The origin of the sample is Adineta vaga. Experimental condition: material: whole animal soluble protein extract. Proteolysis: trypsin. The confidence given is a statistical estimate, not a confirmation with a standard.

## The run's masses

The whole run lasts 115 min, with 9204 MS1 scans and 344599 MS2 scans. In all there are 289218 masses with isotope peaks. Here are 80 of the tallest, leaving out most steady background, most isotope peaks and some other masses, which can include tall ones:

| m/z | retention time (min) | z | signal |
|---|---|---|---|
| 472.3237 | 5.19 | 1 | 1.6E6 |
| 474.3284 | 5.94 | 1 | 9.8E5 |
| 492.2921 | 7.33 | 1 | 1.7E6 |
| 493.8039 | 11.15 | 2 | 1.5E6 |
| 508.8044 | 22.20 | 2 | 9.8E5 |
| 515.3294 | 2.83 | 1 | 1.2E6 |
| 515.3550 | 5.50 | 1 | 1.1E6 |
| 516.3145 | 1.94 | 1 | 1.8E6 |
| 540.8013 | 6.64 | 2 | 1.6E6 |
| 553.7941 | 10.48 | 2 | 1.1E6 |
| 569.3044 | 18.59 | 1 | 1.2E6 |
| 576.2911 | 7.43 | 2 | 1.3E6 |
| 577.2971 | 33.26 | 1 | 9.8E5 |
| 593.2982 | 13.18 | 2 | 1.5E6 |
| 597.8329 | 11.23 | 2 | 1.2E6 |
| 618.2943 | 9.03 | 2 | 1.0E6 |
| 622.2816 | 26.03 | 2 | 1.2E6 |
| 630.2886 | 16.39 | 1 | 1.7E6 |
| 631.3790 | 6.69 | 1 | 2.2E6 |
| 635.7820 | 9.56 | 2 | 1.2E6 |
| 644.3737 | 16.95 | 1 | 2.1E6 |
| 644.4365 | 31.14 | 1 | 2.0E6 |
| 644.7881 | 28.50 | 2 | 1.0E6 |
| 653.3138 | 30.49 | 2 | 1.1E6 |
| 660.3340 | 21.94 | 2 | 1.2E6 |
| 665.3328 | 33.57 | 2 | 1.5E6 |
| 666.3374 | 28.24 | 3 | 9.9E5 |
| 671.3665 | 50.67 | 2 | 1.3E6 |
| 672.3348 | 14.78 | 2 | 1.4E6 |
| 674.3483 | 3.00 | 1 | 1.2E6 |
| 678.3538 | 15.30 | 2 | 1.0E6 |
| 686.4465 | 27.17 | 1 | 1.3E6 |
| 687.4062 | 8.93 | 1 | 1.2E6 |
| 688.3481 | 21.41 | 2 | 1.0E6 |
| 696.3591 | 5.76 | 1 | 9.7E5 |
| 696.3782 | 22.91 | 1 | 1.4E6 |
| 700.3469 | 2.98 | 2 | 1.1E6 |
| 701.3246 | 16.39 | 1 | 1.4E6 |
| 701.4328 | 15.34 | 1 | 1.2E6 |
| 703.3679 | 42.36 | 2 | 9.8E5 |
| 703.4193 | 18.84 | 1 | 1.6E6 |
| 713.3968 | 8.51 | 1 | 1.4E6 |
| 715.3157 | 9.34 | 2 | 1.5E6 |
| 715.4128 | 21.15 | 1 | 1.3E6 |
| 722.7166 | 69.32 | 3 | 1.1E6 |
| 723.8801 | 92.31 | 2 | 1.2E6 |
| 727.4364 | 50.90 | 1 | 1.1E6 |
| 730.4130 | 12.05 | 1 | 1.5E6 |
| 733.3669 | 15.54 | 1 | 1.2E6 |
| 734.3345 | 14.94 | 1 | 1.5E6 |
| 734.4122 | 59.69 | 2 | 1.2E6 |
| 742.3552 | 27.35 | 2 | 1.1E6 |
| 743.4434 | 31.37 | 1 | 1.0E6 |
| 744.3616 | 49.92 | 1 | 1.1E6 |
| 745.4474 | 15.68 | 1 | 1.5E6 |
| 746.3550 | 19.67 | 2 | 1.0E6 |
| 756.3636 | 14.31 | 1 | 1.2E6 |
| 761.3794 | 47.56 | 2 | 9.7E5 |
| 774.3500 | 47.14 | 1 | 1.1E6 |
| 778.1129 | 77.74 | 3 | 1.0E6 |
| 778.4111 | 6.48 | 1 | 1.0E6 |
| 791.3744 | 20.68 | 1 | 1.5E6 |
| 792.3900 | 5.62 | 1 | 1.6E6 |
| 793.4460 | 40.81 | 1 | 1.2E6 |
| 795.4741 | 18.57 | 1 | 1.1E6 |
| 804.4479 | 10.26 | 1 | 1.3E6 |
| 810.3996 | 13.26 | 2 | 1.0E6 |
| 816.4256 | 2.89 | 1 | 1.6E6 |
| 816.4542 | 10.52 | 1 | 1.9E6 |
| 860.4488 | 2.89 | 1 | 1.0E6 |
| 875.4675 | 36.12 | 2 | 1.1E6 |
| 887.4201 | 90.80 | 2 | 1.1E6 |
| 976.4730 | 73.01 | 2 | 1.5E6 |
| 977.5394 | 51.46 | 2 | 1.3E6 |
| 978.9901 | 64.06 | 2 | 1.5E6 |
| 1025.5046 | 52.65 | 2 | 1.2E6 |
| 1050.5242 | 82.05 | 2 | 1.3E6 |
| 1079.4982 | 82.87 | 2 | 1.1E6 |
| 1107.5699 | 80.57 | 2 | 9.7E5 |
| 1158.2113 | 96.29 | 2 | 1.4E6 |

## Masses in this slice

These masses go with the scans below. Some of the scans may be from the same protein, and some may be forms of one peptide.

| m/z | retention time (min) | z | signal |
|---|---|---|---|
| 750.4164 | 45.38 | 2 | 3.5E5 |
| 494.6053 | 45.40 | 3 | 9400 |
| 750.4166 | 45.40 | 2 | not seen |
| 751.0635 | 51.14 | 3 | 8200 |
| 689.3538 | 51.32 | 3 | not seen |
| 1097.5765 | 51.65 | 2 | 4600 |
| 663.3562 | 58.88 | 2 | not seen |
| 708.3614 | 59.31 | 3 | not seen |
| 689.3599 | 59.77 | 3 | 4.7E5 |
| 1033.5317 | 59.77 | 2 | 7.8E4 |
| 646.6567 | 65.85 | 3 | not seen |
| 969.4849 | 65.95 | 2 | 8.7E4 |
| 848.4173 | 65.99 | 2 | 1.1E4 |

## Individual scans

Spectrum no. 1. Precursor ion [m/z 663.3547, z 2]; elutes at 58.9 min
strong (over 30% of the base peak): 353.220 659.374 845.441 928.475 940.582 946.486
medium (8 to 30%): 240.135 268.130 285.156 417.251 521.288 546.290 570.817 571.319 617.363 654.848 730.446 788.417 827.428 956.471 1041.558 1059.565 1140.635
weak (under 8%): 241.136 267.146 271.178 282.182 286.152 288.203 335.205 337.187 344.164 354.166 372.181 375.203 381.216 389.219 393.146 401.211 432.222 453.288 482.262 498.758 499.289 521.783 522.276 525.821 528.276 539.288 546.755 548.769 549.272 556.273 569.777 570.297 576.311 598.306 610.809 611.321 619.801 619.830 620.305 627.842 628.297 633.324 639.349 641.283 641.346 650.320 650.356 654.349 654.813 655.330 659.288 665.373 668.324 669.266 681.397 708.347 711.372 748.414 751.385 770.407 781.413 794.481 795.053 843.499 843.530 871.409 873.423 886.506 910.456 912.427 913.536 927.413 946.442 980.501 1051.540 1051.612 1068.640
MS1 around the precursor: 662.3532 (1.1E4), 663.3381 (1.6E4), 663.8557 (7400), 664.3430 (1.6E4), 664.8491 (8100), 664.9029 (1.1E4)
Peak labels: none
Ranked matches: none found

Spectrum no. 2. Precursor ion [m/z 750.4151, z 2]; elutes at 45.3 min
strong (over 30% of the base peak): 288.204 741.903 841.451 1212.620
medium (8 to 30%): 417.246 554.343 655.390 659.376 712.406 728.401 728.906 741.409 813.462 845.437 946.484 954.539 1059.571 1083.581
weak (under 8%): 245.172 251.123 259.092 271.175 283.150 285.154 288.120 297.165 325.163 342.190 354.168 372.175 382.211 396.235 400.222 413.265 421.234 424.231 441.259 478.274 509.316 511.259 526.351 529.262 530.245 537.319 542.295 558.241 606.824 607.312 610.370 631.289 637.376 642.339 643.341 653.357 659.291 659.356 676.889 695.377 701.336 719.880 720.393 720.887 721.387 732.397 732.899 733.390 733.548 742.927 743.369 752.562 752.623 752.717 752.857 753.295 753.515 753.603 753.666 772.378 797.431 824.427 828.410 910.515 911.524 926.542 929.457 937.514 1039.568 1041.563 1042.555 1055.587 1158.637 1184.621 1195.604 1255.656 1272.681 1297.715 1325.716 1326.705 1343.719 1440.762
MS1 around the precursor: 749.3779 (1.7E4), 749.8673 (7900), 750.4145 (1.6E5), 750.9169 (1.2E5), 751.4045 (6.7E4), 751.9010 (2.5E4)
Peak labels: 288.204 -> y2 +LR; 417.246 -> y3 +E; 659.376 -> y5 +LE; 845.437 -> y7 +GE; 946.484 -> y8 +T; 1059.571 -> y9 +I; 1158.637 -> y10 +V; 1272.681 -> y11 +N; 1343.719 -> y12 +A; 342.190 -> b3 +RAN; 441.259 -> b4 +V; 554.343 -> b5 +I; 655.390 -> b6 +T; 712.406 -> b7 +G; 841.451 -> b8 +E; 421.234 -> b8++; 954.539 -> b9 +L; 1083.581 -> b10 +E; 542.295 -> b10++; 1212.620 -> b11 +E; 606.824 -> b11++; 1325.716 -> b12 +L; 271.175 -> y2-NH3; 400.222 -> y3-NH3; 529.262 -> y4-NH3; 642.339 -> y5-NH3; 828.410 -> y7-NH3; 929.457 -> y8-NH3; 1041.563 -> y9-H2O; 1042.555 -> y9-NH3; 1255.656 -> y11-NH3; 1326.705 -> y12-NH3; 325.163 -> b3-NH3; 424.231 -> b4-NH3; 537.319 -> b5-NH3; 637.376 -> b6-H2O; 695.377 -> b7-NH3; 824.427 -> b8-NH3; 937.514 -> b9-NH3; 1195.604 -> b11-NH3; 413.265 -> a4; 813.462 -> a8; 926.542 -> a9; 1055.587 -> a10; 1297.715 -> a12; 741.409 -> p-H2O++; 741.903 -> p-NH3++; 259.092 -> int(EE); 285.154 -> int(ANV); 288.120 -> int(TGE); 354.168 -> int(ELE-H2O); 372.175 -> int(ELE)
Ranked matches:
1. RANVITGELEELR (99%)
Source protein: Myosin heavy chain (EDS130_LOCUS17796, A0A814KYG7, Adineta ricciae)

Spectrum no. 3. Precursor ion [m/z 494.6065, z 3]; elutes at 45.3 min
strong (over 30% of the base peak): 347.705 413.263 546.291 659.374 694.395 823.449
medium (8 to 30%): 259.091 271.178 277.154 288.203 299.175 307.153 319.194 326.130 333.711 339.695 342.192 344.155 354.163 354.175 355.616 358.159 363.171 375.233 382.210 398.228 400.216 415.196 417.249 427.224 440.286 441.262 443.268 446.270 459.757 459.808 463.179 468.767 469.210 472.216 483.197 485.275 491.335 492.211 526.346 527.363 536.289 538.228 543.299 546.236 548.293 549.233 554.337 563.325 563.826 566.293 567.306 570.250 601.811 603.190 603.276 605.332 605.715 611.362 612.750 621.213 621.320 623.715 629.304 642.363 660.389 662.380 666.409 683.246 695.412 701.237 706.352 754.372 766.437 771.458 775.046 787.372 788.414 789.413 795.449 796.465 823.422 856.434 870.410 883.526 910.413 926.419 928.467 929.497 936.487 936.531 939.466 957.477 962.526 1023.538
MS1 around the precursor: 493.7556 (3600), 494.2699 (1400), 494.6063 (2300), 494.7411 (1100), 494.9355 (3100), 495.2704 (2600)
Relative to scan 2, the neutral mass is about 18.02 Da lighter. The peaks in common include that scan's b3, b4, b5, y2, y3 and y5. Shifted by that mass: scan 2's b7 to 694.395, b8 to 823.449, b9 to 936.531, y8 to 928.467.
Peak labels: 288.203 -> y2 +LR; 417.249 -> y3 +E; 546.291 -> y4 +E; 659.374 -> y5 +L; 788.414 -> y6 +E; 928.467 -> y8 +T(-18.01)G; 342.192 -> b3 +RAN; 441.262 -> b4 +V; 554.337 -> b5 +I; 319.194 -> b6++ +T(-18.01); 694.395 -> b7 +G; 347.705 -> b7++; 823.449 -> b8 +E; 936.531 -> b9 +L; 468.767 -> b9++; 271.178 -> y2-NH3; 400.216 -> y3-NH3; 1023.538 -> y9-H2O; 459.757 -> b9-H2O++; 413.263 -> a4; 526.346 -> a5; 666.409 -> a7; 795.449 -> a8
Ranked matches:
1. RANVIT(-18.01)GELEELR (90%)
Source protein: Myosin heavy chain (EDS130_LOCUS17796, A0A814KYG7, Adineta ricciae)

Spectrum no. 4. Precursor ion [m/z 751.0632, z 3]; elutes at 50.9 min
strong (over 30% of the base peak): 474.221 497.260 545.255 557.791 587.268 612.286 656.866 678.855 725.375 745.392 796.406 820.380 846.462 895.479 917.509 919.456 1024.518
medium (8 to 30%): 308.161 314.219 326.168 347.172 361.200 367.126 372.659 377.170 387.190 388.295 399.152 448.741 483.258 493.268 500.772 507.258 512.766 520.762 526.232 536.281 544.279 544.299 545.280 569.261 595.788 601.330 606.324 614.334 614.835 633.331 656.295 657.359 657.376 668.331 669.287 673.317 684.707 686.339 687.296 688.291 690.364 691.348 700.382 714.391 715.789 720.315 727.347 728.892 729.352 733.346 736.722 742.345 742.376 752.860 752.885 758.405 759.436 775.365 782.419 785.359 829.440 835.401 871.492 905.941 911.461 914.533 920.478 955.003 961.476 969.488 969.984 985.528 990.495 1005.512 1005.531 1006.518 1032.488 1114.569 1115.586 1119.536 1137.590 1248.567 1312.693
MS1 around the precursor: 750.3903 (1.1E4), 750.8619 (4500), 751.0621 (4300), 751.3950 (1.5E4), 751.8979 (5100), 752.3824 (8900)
Peak labels: 497.260 -> y4; 612.286 -> y5 +D; 725.375 -> y6 +L; 796.406 -> y7 +A; 895.479 -> y8 +V; 1024.518 -> y9 +E; 512.766 -> y9++; 1137.590 -> y10 +L; 969.488 -> y17++; 314.219 -> b2 +KK(+57.02); 758.405 -> b6; 871.492 -> b7 +I; 985.528 -> b8 +N; 493.268 -> b8++; 1114.569 -> b9 +E; 557.791 -> b9++; 614.334 -> b10++ +L; 678.855 -> b11++ +E; 1006.518 -> y9-H2O; 745.392 -> p-NH3+++; 614.835 -> b10++ 13C; 969.984 -> y17++ 13C
Ranked matches:
1. KK(+57.02)LESDINELEVALDHANR (40%)
2. K(+57.02)KLESDINELEVALDHANR (35%)
Source protein: Myosin heavy chain (EDS130_LOCUS17796, A0A814KYG7, Adineta ricciae), if the peptide is right

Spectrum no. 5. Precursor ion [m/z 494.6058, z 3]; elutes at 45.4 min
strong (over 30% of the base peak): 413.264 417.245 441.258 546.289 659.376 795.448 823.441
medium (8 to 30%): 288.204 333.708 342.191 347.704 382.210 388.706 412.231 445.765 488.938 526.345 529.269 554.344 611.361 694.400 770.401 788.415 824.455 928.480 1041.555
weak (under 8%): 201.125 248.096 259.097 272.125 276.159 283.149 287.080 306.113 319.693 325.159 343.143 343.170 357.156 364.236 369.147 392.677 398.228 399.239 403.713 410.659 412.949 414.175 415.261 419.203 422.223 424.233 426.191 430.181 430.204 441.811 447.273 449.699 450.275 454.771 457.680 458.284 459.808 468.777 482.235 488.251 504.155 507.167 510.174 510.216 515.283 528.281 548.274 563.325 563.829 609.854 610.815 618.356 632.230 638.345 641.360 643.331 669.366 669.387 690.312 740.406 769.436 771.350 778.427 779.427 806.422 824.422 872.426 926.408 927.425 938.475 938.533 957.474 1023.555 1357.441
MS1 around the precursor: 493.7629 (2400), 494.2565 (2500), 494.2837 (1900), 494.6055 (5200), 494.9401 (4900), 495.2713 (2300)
The same precursor as scan 3 and at about the same time. The peaks in common include that scan's b7++, b8, y2, y3, y4, y5, y6 and y8.
Peak labels: 288.204 -> y2 +LR; 417.245 -> y3 +E; 546.289 -> y4 +E; 659.376 -> y5 +L; 788.415 -> y6 +E; 928.480 -> y8 +T(-18.01)G; 1041.555 -> y9 +I; 342.191 -> b3 +RAN; 441.258 -> b4 +V; 554.344 -> b5 +I; 694.400 -> b7 +T(-18.01)G; 347.704 -> b7++; 823.441 -> b8 +E; 412.231 -> b8++; 399.239 -> y3-H2O; 528.281 -> y4-H2O; 529.269 -> y4-NH3; 641.360 -> y5-H2O; 770.401 -> y6-H2O; 1023.555 -> y9-H2O; 325.159 -> b3-NH3; 424.233 -> b4-NH3; 806.422 -> b8-NH3; 403.713 -> b8-NH3++; 413.264 -> a4; 526.345 -> a5; 795.448 -> a8; 488.938 -> p-NH3+++
Ranked matches:
1. RANVIT(-18.01)GELEELR (80%)
2. RANVIGT(-18.01)ELEELR (5%)
Source protein: Myosin heavy chain (EDS130_LOCUS17796, A0A814KYG7, Adineta ricciae), if the peptide is right

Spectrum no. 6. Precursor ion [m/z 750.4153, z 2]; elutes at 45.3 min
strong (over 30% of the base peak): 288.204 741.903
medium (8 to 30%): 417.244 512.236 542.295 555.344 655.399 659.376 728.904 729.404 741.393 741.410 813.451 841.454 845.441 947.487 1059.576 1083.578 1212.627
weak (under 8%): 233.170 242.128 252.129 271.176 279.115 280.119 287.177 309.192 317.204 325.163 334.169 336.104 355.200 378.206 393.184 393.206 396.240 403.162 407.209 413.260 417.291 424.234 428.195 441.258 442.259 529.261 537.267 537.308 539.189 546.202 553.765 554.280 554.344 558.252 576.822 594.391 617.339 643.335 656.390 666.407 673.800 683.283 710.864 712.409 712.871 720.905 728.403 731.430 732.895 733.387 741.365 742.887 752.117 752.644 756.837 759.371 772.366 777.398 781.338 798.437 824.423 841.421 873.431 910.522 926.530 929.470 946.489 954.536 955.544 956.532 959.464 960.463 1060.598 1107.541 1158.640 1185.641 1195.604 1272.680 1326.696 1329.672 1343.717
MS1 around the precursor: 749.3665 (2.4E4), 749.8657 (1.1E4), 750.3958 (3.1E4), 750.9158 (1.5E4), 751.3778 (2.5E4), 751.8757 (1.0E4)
The same precursor as scan 2 and at about the same time. Recurring here: scan 2's y3, y5, y7, y8, y9, y10, y11 and y12.
Peak labels: 288.204 -> y2 +LR; 417.244 -> y3 +E; 659.376 -> y5 +LE; 845.441 -> y7 +GE; 946.489 -> y8 +T; 1059.576 -> y9 +I; 1158.640 -> y10 +V; 1272.680 -> y11 +N; 1343.717 -> y12 +A; 441.258 -> b4; 554.344 -> b5 +I; 655.399 -> b6 +T; 712.409 -> b7 +G; 841.454 -> b8 +E; 954.536 -> b9 +L; 1083.578 -> b10 +E; 542.295 -> b10++; 1212.627 -> b11 +E; 271.176 -> y2-NH3; 529.261 -> y4-NH3; 929.470 -> y8-NH3; 1326.696 -> y12-NH3; 325.163 -> b3-NH3; 424.234 -> b4-NH3; 537.308 -> b5-NH3; 824.423 -> b8-NH3; 1195.604 -> b11-NH3; 741.410 -> p-H2O++; 741.903 -> p-NH3++
Ranked matches:
1. RANVITGELEELR (99%)
Source protein: Myosin heavy chain (EDS130_LOCUS17796, A0A814KYG7, Adineta ricciae)

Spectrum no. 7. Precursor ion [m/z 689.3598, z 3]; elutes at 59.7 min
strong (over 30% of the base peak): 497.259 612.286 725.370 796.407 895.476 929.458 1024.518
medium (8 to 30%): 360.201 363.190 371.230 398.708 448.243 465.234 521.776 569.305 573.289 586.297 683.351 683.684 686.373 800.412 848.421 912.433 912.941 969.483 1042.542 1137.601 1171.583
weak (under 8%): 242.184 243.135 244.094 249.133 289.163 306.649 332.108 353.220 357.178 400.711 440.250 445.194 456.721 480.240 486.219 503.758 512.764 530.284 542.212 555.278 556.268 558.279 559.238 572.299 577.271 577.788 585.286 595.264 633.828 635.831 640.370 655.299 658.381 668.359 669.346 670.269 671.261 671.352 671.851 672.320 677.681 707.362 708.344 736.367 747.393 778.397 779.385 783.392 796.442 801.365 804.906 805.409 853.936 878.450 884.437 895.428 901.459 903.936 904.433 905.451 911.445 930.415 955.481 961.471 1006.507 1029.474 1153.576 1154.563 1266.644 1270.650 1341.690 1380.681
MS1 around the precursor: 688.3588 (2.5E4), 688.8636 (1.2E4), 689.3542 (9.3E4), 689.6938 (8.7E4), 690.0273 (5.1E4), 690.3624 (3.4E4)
Peak labels: 289.163 -> y2 +NR; 360.201 -> y3 +A; 497.259 -> y4 +H; 249.133 -> y4++; 612.286 -> y5 +D; 306.649 -> y5++; 725.370 -> y6 +L; 363.190 -> y6++; 796.407 -> y7 +A; 398.708 -> y7++; 895.476 -> y8 +V; 448.243 -> y8++; 1024.518 -> y9 +E; 512.764 -> y9++; 1137.601 -> y10 +L; 569.305 -> y10++; 1266.644 -> y11 +E; 633.828 -> y11++; 1380.681 -> y12 +N; 747.393 -> y13++ +I; 804.906 -> y14++ +D; 848.421 -> y15++ +S; 912.941 -> y16++ +E; 969.483 -> y17++ +L; 242.184 -> b2 +KL; 371.230 -> b3 +E; 573.289 -> b5 +SD; 686.373 -> b6 +I; 800.412 -> b7 +N; 400.711 -> b7++; 929.458 -> b8 +E; 465.234 -> b8++; 1042.542 -> b9 +L; 521.776 -> b9++; 1171.583 -> b10 +E; 586.297 -> b10++; 1270.650 -> b11 +V; 635.831 -> b11++; 1341.690 -> b12 +A; 671.352 -> b12++; 853.936 -> b15++ +LDH; 595.264 -> y5-NH3; 707.362 -> y6-H2O; 708.344 -> y6-NH3; 778.397 -> y7-H2O; 779.385 -> y7-NH3; 878.450 -> y8-NH3; 1006.507 -> y9-H2O; 503.758 -> y9-H2O++; 903.936 -> y16-H2O++; 904.433 -> y16-NH3++; 353.220 -> b3-H2O; 440.250 -> b4-H2O; 555.278 -> b5-H2O; 556.268 -> b5-NH3; 668.359 -> b6-H2O; 669.346 -> b6-NH3; 783.392 -> b7-NH3; 911.445 -> b8-H2O; 912.433 -> b8-NH3; 456.721 -> b8-NH3++; 1153.576 -> b10-H2O; 1154.563 -> b10-NH3; 577.788 -> b10-NH3++; 658.381 -> a6; 901.459 -> a8; 683.351 -> p-H2O+++; 683.684 -> p-NH3+++; 243.135 -> int(LE); 244.094 -> int(NE); 332.108 -> int(ESD); 357.178 -> int(INE); 445.194 -> int(LESD); 486.219 -> int(NELE); 671.851 -> b12++ 13C; 805.409 -> y14++ 13C
Ranked matches:
1. KLESDINELEVALDHANR (99%)
Source protein: Myosin heavy chain (EDS130_LOCUS17796, A0A814KYG7, Adineta ricciae)

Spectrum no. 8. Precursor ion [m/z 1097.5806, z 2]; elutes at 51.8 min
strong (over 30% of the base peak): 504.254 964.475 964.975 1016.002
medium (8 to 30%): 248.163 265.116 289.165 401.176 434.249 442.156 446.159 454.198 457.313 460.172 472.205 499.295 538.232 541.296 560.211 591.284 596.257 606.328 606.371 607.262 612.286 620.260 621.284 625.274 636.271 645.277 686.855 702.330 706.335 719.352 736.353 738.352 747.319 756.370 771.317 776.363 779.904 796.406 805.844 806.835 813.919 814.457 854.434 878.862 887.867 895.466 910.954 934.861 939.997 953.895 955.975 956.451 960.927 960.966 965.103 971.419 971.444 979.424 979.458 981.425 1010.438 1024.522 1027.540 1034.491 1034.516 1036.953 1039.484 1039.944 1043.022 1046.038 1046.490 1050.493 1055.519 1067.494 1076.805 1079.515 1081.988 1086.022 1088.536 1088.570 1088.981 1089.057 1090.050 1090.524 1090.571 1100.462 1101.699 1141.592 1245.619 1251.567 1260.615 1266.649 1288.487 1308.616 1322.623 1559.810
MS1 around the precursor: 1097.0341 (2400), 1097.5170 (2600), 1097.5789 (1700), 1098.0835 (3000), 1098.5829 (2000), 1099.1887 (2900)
Against scan 7, the neutral mass is about 128.09 Da heavier. The peaks in common include that scan's y2, y5, y7, y8, y9 and y11. Moved by the same mass: scan 7's b6 to 814.457 (b7 here).
Peak labels: 289.165 -> y2 +NR; 612.286 -> y5 +DHA; 796.406 -> y7 +AL; 895.466 -> y8 +V; 1024.522 -> y9 +E; 1266.649 -> y11 +EL; 814.457 -> b7; 504.254 -> y9-NH3++; 960.966 -> y17-NH3++; 1088.570 -> p-H2O++; 1089.057 -> p-NH3++
Ranked matches:
1. KKLESDINELEVALDHANR (90%)
Source protein: Myosin heavy chain (EDS130_LOCUS17796, A0A814KYG7, Adineta ricciae)

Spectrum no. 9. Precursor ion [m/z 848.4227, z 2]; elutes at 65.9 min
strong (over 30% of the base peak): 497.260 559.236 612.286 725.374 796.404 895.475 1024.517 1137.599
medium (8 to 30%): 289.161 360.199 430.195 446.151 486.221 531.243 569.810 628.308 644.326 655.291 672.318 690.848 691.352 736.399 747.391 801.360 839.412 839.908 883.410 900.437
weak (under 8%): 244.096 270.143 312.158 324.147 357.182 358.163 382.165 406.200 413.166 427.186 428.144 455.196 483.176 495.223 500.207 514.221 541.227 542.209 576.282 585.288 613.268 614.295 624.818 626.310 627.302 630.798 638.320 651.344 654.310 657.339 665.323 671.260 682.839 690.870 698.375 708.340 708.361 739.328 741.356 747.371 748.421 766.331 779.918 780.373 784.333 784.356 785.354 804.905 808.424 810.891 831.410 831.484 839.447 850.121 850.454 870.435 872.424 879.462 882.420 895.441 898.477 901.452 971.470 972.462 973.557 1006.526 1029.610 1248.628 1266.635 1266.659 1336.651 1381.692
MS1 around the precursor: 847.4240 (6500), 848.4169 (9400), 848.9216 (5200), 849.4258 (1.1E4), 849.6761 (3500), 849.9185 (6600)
Against scan 7, this peptide measures about 370.23 Da lighter. The peaks in common include scan 7's y6, y7, y8, y9, y10, y11, y13++ and y14++. Moved by the same mass: that scan's b7 to 430.195 (b4 here), b8 to 559.236 (b5 here), b9 to 672.318 (b6 here), b10 to 801.360 (b7 here), b11 to 900.437 (b8 here).
Peak labels: 289.161 -> y2 +NR; 360.199 -> y3 +A; 497.260 -> y4 +H; 612.286 -> y5 +D; 725.374 -> y6 +L; 796.404 -> y7 +A; 895.475 -> y8 +V; 1024.517 -> y9 +E; 1137.599 -> y10 +L; 1266.635 -> y11 +E; 690.848 -> y12++ +N; 747.391 -> y13++ +I; 804.905 -> y14++ +D; 430.195 -> b4; 559.236 -> b5 +E; 672.318 -> b6 +L; 801.360 -> b7 +E; 900.437 -> b8 +V; 971.470 -> b9 +A; 1336.651 -> b12 +LDH; 708.340 -> y6-NH3; 1248.628 -> y11-H2O; 624.818 -> y11-H2O++; 413.166 -> b4-NH3; 541.227 -> b5-H2O; 542.209 -> b5-NH3; 654.310 -> b6-H2O; 655.291 -> b6-NH3; 784.333 -> b7-NH3; 882.420 -> b8-H2O; 883.410 -> b8-NH3; 531.243 -> a5; 644.326 -> a6; 839.412 -> p-H2O++; 839.908 -> p-NH3++; 486.221 -> int(NELE); 691.352 -> y12++ 13C
Ranked matches:
1. SDINELEVALDHANR (99%)
Source protein: Myosin heavy chain (EDS130_LOCUS17796, A0A814KYG7, Adineta ricciae)

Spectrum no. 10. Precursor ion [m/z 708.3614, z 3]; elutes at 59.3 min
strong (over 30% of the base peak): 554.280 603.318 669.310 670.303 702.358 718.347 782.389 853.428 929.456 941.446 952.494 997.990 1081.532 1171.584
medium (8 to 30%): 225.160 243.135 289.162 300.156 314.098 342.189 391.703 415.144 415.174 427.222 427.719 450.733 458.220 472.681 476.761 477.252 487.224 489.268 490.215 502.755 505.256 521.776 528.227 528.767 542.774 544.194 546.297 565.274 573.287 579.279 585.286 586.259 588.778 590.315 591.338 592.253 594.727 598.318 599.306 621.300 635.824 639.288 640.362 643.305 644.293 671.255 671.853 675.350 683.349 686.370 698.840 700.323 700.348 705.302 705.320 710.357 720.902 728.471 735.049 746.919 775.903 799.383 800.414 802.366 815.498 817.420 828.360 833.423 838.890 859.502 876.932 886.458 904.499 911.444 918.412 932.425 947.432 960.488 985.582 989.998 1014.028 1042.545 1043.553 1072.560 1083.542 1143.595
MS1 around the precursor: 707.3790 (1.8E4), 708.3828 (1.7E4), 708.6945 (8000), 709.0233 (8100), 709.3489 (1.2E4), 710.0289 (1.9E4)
Against scan 7, the neutral mass is about 57.00 Da heavier. The peaks in common include scan 7's b6, b7, b8, b9, b9++, b10, b11++ and y2. Moved by the same mass, divided by the ion's charge: that scan's y6 to 782.389, y6++ to 391.703, y7 to 853.428, y7++ to 427.222, y8 to 952.494.
Peak labels: 289.162 -> y2 +NR; 554.280 -> y4 +H(+57.02)A; 669.310 -> y5 +D; 782.389 -> y6 +L; 391.703 -> y6++; 853.428 -> y7 +A; 427.222 -> y7++; 952.494 -> y8 +V; 1081.532 -> y9 +E; 775.903 -> y13++; 833.423 -> y14++ +D; 876.932 -> y15++ +S; 941.446 -> y16++ +E; 997.990 -> y17++ +L; 573.287 -> b5; 686.370 -> b6 +I; 800.414 -> b7 +N; 929.456 -> b8 +E; 1042.545 -> b9 +L; 521.776 -> b9++; 1171.584 -> b10 +E; 635.824 -> b11++ +V; 342.189 -> y3-H2O; 710.357 -> y12-H2O++; 225.160 -> b2-NH3; 911.444 -> b8-H2O; 1143.595 -> a10; 702.358 -> p-H2O+++; 243.135 -> int(LE); 300.156 -> int(EVA); 1043.553 -> b9 13C
Ranked matches:
1. KLESDINELEVALDH(+57.02)ANR (75%)
Source protein: Myosin heavy chain (EDS130_LOCUS17796, A0A814KYG7, Adineta ricciae), if the peptide is right

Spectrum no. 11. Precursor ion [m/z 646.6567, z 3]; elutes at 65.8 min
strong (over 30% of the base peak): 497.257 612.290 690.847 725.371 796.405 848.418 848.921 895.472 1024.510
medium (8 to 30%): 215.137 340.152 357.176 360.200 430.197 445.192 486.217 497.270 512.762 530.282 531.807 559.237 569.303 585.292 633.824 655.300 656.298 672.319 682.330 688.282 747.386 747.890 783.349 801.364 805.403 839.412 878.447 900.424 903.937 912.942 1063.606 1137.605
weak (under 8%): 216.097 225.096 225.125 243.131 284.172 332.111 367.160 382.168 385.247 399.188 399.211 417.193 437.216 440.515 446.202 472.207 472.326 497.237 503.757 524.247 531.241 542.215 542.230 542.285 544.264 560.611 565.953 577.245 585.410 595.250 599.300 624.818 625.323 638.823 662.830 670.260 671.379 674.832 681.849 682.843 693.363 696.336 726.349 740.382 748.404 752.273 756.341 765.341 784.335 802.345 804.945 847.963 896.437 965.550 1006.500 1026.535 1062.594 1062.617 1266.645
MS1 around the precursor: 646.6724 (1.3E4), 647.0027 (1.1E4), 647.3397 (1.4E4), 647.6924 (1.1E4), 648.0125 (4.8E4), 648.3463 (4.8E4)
Relative to scan 7, this peptide measures about 128.11 Da lighter. Recurring here: that scan's y9++, y10, y10++, y11, y11++, y13++, y15++ and y16++. Shifted by that mass: that scan's b7 to 672.319 (b6 here), b8 to 801.364 (b7 here).
Peak labels: 360.200 -> y3 +ANR; 497.257 -> y4 +H; 612.290 -> y5 +D; 725.371 -> y6 +L; 796.405 -> y7 +A; 895.472 -> y8 +V; 1024.510 -> y9 +E; 512.762 -> y9++; 1137.605 -> y10 +L; 569.303 -> y10++; 1266.645 -> y11 +E; 633.824 -> y11++; 690.847 -> y12++ +N; 747.386 -> y13++ +I; 848.418 -> y15++ +SD; 912.942 -> y16++ +E; 243.131 -> b2 +LE; 445.192 -> b4 +SD; 672.319 -> b6 +IN; 801.364 -> b7 +E; 595.250 -> y5-NH3; 878.447 -> y8-NH3; 1006.500 -> y9-H2O; 503.757 -> y9-H2O++; 624.818 -> y11-H2O++; 681.849 -> y12-H2O++; 682.330 -> y12-NH3++; 839.412 -> y15-H2O++; 903.937 -> y16-H2O++; 225.125 -> b2-H2O; 655.300 -> b6-NH3; 783.349 -> b7-H2O; 784.335 -> b7-NH3; 896.437 -> b8-H2O; 215.137 -> a2; 332.111 -> int(ESD); 357.176 -> int(INE); 437.216 -> int(ALDH); 472.207 -> int(DINE); 486.217 -> int(NELE); 625.323 -> y11-H2O++ 13C; 747.890 -> y13++ 13C; 848.921 -> y15++ 13C
Ranked matches:
1. LESDINELEVALDHANR (99%)
Source protein: Myosin heavy chain (EDS130_LOCUS17796, A0A814KYG7, Adineta ricciae)

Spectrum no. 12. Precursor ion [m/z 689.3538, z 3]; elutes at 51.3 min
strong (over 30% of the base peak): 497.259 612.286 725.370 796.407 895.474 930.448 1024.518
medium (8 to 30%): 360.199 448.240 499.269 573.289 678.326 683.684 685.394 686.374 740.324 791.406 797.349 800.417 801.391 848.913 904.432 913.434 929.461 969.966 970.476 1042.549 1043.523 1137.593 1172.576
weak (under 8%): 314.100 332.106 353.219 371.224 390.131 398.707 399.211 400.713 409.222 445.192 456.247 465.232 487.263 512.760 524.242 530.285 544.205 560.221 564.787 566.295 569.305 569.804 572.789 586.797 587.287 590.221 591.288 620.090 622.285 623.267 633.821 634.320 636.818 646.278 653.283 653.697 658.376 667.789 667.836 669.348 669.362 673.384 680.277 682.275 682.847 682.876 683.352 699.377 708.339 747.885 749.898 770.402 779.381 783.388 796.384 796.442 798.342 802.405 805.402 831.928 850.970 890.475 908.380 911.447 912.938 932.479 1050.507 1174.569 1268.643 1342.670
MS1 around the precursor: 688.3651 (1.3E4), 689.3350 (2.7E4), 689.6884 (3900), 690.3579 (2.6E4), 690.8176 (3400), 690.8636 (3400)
The same precursor as scan 7, but 8 min earlier. The peaks in common include that scan's y8, y8++, y9, y9++, y10, y10++, y11++ and y16++.
Peak labels: 360.199 -> y3 +ANR; 497.259 -> y4 +H; 612.286 -> y5 +D; 725.370 -> y6 +L; 796.407 -> y7 +A; 398.707 -> y7++; 895.474 -> y8 +V; 448.240 -> y8++; 1024.518 -> y9 +E; 512.760 -> y9++; 1137.593 -> y10 +L; 569.305 -> y10++; 633.821 -> y11++ +E; 912.938 -> y16++; 371.224 -> b3 +KLE; 573.289 -> b5 +SD; 686.374 -> b6 +I; 800.417 -> b7 +N; 400.713 -> b7++; 929.461 -> b8 +E; 465.232 -> b8++; 1042.549 -> b9 +L; 708.339 -> y6-NH3; 779.381 -> y7-NH3; 796.384 -> y14-NH3++; 904.432 -> y16-NH3++; 353.219 -> b3-H2O; 669.348 -> b6-NH3; 783.388 -> b7-NH3; 911.447 -> b8-H2O; 658.376 -> a6; 683.352 -> p-H2O+++; 683.684 -> p-NH3+++; 314.100 -> int(ESD-H2O); 332.106 -> int(ESD); 445.192 -> int(LESD); 634.320 -> y11++ 13C
Ranked matches:
1. KLESDINELEVALDHANR (99%)
Source protein: Myosin heavy chain (EDS130_LOCUS17796, A0A814KYG7, Adineta ricciae)

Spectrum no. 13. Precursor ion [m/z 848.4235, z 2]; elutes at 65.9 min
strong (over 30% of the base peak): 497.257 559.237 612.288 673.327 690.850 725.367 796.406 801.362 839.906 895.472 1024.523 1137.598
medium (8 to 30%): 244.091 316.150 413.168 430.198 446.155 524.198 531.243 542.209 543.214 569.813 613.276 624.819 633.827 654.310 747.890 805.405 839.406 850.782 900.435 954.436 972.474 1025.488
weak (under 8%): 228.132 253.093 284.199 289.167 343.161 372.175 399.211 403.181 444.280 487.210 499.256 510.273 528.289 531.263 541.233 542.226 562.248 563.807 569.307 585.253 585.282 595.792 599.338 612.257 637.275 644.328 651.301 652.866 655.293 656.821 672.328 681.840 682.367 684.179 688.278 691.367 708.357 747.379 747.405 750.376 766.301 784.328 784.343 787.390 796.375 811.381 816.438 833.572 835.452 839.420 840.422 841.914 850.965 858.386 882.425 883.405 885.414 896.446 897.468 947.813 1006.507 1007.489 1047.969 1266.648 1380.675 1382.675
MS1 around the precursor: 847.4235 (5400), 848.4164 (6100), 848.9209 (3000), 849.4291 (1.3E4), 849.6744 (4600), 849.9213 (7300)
The same precursor as scan 9 and at about the same time. The peaks in common include that scan's y6, y7, y8, y9, y10, y11, y12++ and y13++.
Peak labels: 289.167 -> y2 +NR; 497.257 -> y4 +HA; 612.288 -> y5 +D; 725.367 -> y6 +L; 796.406 -> y7 +A; 895.472 -> y8 +V; 1024.523 -> y9 +E; 1137.598 -> y10 +L; 569.307 -> y10++; 1266.648 -> y11 +E; 633.827 -> y11++; 1380.675 -> y12 +N; 690.850 -> y12++; 747.379 -> y13++ +I; 316.150 -> b3 +SDI; 430.198 -> b4 +N; 559.237 -> b5 +E; 672.328 -> b6 +L; 801.362 -> b7 +E; 900.435 -> b8 +V; 1006.507 -> y9-H2O; 1007.489 -> y9-NH3; 624.819 -> y11-H2O++; 681.840 -> y12-H2O++; 796.375 -> y14-NH3++; 413.168 -> b4-NH3; 541.233 -> b5-H2O; 542.209 -> b5-NH3; 654.310 -> b6-H2O; 655.293 -> b6-NH3; 784.343 -> b7-NH3; 882.425 -> b8-H2O; 883.405 -> b8-NH3; 954.436 -> b9-NH3; 531.243 -> a5; 644.328 -> a6; 839.420 -> p-H2O++; 839.906 -> p-NH3++; 253.093 -> int(DH); 284.199 -> int(VAL); 343.161 -> int(DIN); 372.175 -> int(ELE)
Ranked matches:
1. SDINELEVALDHANR (99%)
Source protein: Myosin heavy chain (EDS130_LOCUS17796, A0A814KYG7, Adineta ricciae)

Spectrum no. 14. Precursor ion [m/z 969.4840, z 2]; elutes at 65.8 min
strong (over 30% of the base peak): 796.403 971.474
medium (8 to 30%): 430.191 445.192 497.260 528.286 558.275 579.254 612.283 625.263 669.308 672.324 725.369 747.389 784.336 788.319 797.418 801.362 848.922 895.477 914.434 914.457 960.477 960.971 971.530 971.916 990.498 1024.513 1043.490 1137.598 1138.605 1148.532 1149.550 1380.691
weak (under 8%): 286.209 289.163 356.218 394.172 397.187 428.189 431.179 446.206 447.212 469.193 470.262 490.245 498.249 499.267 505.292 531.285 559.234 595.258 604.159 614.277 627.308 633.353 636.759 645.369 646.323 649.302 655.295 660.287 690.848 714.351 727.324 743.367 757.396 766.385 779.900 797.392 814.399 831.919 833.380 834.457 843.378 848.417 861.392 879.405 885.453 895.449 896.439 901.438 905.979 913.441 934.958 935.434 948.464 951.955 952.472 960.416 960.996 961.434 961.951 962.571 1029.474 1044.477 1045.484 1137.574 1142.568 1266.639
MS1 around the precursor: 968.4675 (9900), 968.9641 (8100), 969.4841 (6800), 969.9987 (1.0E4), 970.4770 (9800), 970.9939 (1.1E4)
Same neutral mass as scan 11, at another charge and at about the same time. Recurring here: that scan's y7, y8, y9, y10, y11, y12++, y13++ and y15++.
Peak labels: 289.163 -> y2 +NR; 497.260 -> y4 +HA; 612.283 -> y5 +D; 725.369 -> y6 +L; 796.403 -> y7 +A; 895.477 -> y8 +V; 1024.513 -> y9 +E; 1137.598 -> y10 +L; 1266.639 -> y11 +E; 1380.691 -> y12 +N; 690.848 -> y12++; 747.389 -> y13++ +I; 848.417 -> y15++ +SD; 445.192 -> b4; 558.275 -> b5 +I; 672.324 -> b6 +N; 801.362 -> b7 +E; 914.457 -> b8 +L; 1043.490 -> b9 +E; 1142.568 -> b10 +V; 595.258 -> y5-NH3; 655.295 -> b6-NH3; 784.336 -> b7-NH3; 896.439 -> b8-H2O; 960.477 -> p-H2O++; 960.971 -> p-NH3++; 430.191 -> int(SDIN); 470.262 -> int(INEL); 1138.605 -> y10 13C
Ranked matches:
1. LESDINELEVALDHANR (99%)
Source protein: Myosin heavy chain (EDS130_LOCUS17796, A0A814KYG7, Adineta ricciae)

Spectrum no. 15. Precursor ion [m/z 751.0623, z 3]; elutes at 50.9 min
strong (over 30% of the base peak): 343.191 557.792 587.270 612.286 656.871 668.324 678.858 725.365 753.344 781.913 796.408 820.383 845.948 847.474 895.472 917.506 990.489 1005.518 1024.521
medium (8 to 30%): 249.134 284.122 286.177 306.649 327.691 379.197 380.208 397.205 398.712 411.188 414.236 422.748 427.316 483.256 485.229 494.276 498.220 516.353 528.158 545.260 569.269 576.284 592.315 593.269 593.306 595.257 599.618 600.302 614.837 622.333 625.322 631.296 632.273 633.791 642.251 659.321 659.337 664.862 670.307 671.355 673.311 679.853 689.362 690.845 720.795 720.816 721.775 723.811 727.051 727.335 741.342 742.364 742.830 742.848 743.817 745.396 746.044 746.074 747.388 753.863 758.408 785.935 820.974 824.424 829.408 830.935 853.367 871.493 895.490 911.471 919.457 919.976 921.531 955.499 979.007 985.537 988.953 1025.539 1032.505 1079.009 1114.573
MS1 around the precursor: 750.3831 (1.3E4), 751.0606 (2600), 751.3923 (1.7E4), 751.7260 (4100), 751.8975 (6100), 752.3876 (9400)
Peak labels: 249.134 -> y4++; 612.286 -> y5 +D; 306.649 -> y5++; 725.365 -> y6 +L; 796.408 -> y7 +A; 398.712 -> y7++; 895.472 -> y8 +V; 1024.521 -> y9 +E; 690.845 -> y12++ +NEL; 747.388 -> y13++ +I; 758.408 -> b6; 871.493 -> b7 +I; 985.537 -> b8 +N; 1114.573 -> b9 +E; 557.792 -> b9++; 678.858 -> b11++ +LE; 595.257 -> y5-NH3; 625.322 -> y11-NH3++; 745.396 -> p-NH3+++
Ranked matches:
1. KK(+57.02)LESDINELEVALDHANR (40%)
2. K(+57.02)KLESDINELEVALDHANR (30%)
Source protein: Myosin heavy chain (EDS130_LOCUS17796, A0A814KYG7, Adineta ricciae), if the peptide is right

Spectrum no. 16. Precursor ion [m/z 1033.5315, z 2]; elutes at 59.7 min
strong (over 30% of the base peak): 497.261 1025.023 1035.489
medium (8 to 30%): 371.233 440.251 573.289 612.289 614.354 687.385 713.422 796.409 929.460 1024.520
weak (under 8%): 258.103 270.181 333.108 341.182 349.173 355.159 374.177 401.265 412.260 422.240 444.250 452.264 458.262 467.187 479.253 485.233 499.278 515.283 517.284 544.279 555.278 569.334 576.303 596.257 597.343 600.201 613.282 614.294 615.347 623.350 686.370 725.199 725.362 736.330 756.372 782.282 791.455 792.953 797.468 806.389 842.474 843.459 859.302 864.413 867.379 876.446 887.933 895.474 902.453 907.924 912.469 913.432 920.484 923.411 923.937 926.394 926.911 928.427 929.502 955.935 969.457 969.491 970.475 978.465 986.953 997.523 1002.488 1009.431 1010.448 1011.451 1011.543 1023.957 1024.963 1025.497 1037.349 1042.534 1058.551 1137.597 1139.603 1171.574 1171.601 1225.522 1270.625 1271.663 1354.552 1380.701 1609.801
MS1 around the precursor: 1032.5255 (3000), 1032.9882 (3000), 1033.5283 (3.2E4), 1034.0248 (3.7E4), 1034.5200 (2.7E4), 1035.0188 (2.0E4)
Same neutral mass as scan 12, at another charge, but 8 min later. Recurring here: that scan's b9, y4, y5, y6, y7, y8, y9 and y10.
Peak labels: 497.261 -> y4; 612.289 -> y5 +D; 725.362 -> y6 +L; 796.409 -> y7 +A; 895.474 -> y8 +V; 1024.520 -> y9 +E; 1137.597 -> y10 +L; 1380.701 -> y12 +NE; 969.491 -> y17++; 371.233 -> b3 +KLE; 458.262 -> b4 +S; 573.289 -> b5 +D; 686.370 -> b6 +I; 929.460 -> b8 +NE; 1042.534 -> b9 +L; 1171.574 -> b10 +E; 440.251 -> b4-H2O; 555.278 -> b5-H2O; 1025.497 -> b9-NH3; 1025.023 -> p-NH3++
Ranked matches:
1. KLESDINELEVALDHANR (99%)
Source protein: Myosin heavy chain (EDS130_LOCUS17796, A0A814KYG7, Adineta ricciae)

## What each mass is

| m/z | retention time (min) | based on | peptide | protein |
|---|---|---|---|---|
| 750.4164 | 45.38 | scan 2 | RANVITGELEELR | Myosin heavy chain (A0A814KYG7) |
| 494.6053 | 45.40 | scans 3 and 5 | RANVIT(-18.01)GELEELR | Myosin heavy chain (A0A814KYG7) |
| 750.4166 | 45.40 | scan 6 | RANVITGELEELR | Myosin heavy chain (A0A814KYG7) |
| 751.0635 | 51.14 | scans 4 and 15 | KK(+57.02)LESDINELEVALDHANR (only a guess) | Myosin heavy chain (A0A814KYG7), if the peptide is right |
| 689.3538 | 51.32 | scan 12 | KLESDINELEVALDHANR | Myosin heavy chain (A0A814KYG7) |
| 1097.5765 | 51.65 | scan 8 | KKLESDINELEVALDHANR | Myosin heavy chain (A0A814KYG7) |
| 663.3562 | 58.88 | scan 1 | unknown | - |
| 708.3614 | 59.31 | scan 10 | KLESDINELEVALDH(+57.02)ANR (uncertain) | Myosin heavy chain (A0A814KYG7), if the peptide is right |
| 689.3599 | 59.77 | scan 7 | KLESDINELEVALDHANR | Myosin heavy chain (A0A814KYG7) |
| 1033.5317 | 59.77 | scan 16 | KLESDINELEVALDHANR | Myosin heavy chain (A0A814KYG7) |
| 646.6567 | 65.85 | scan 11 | LESDINELEVALDHANR | Myosin heavy chain (A0A814KYG7) |
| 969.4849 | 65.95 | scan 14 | LESDINELEVALDHANR | Myosin heavy chain (A0A814KYG7) |
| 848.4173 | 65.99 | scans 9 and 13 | SDINELEVALDHANR | Myosin heavy chain (A0A814KYG7) |

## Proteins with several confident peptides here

- Scans 2, 3, 6, 7, 8, 9, 11, 12, 13, 14 and 16: 5 peptides of Myosin heavy chain (EDS130_LOCUS17796, A0A814KYG7, Adineta ricciae). These scans cover residues 1966-1984 and 2027-2039 of its 2309 residues. Scans 4, 5, 10 and 15 may belong here too.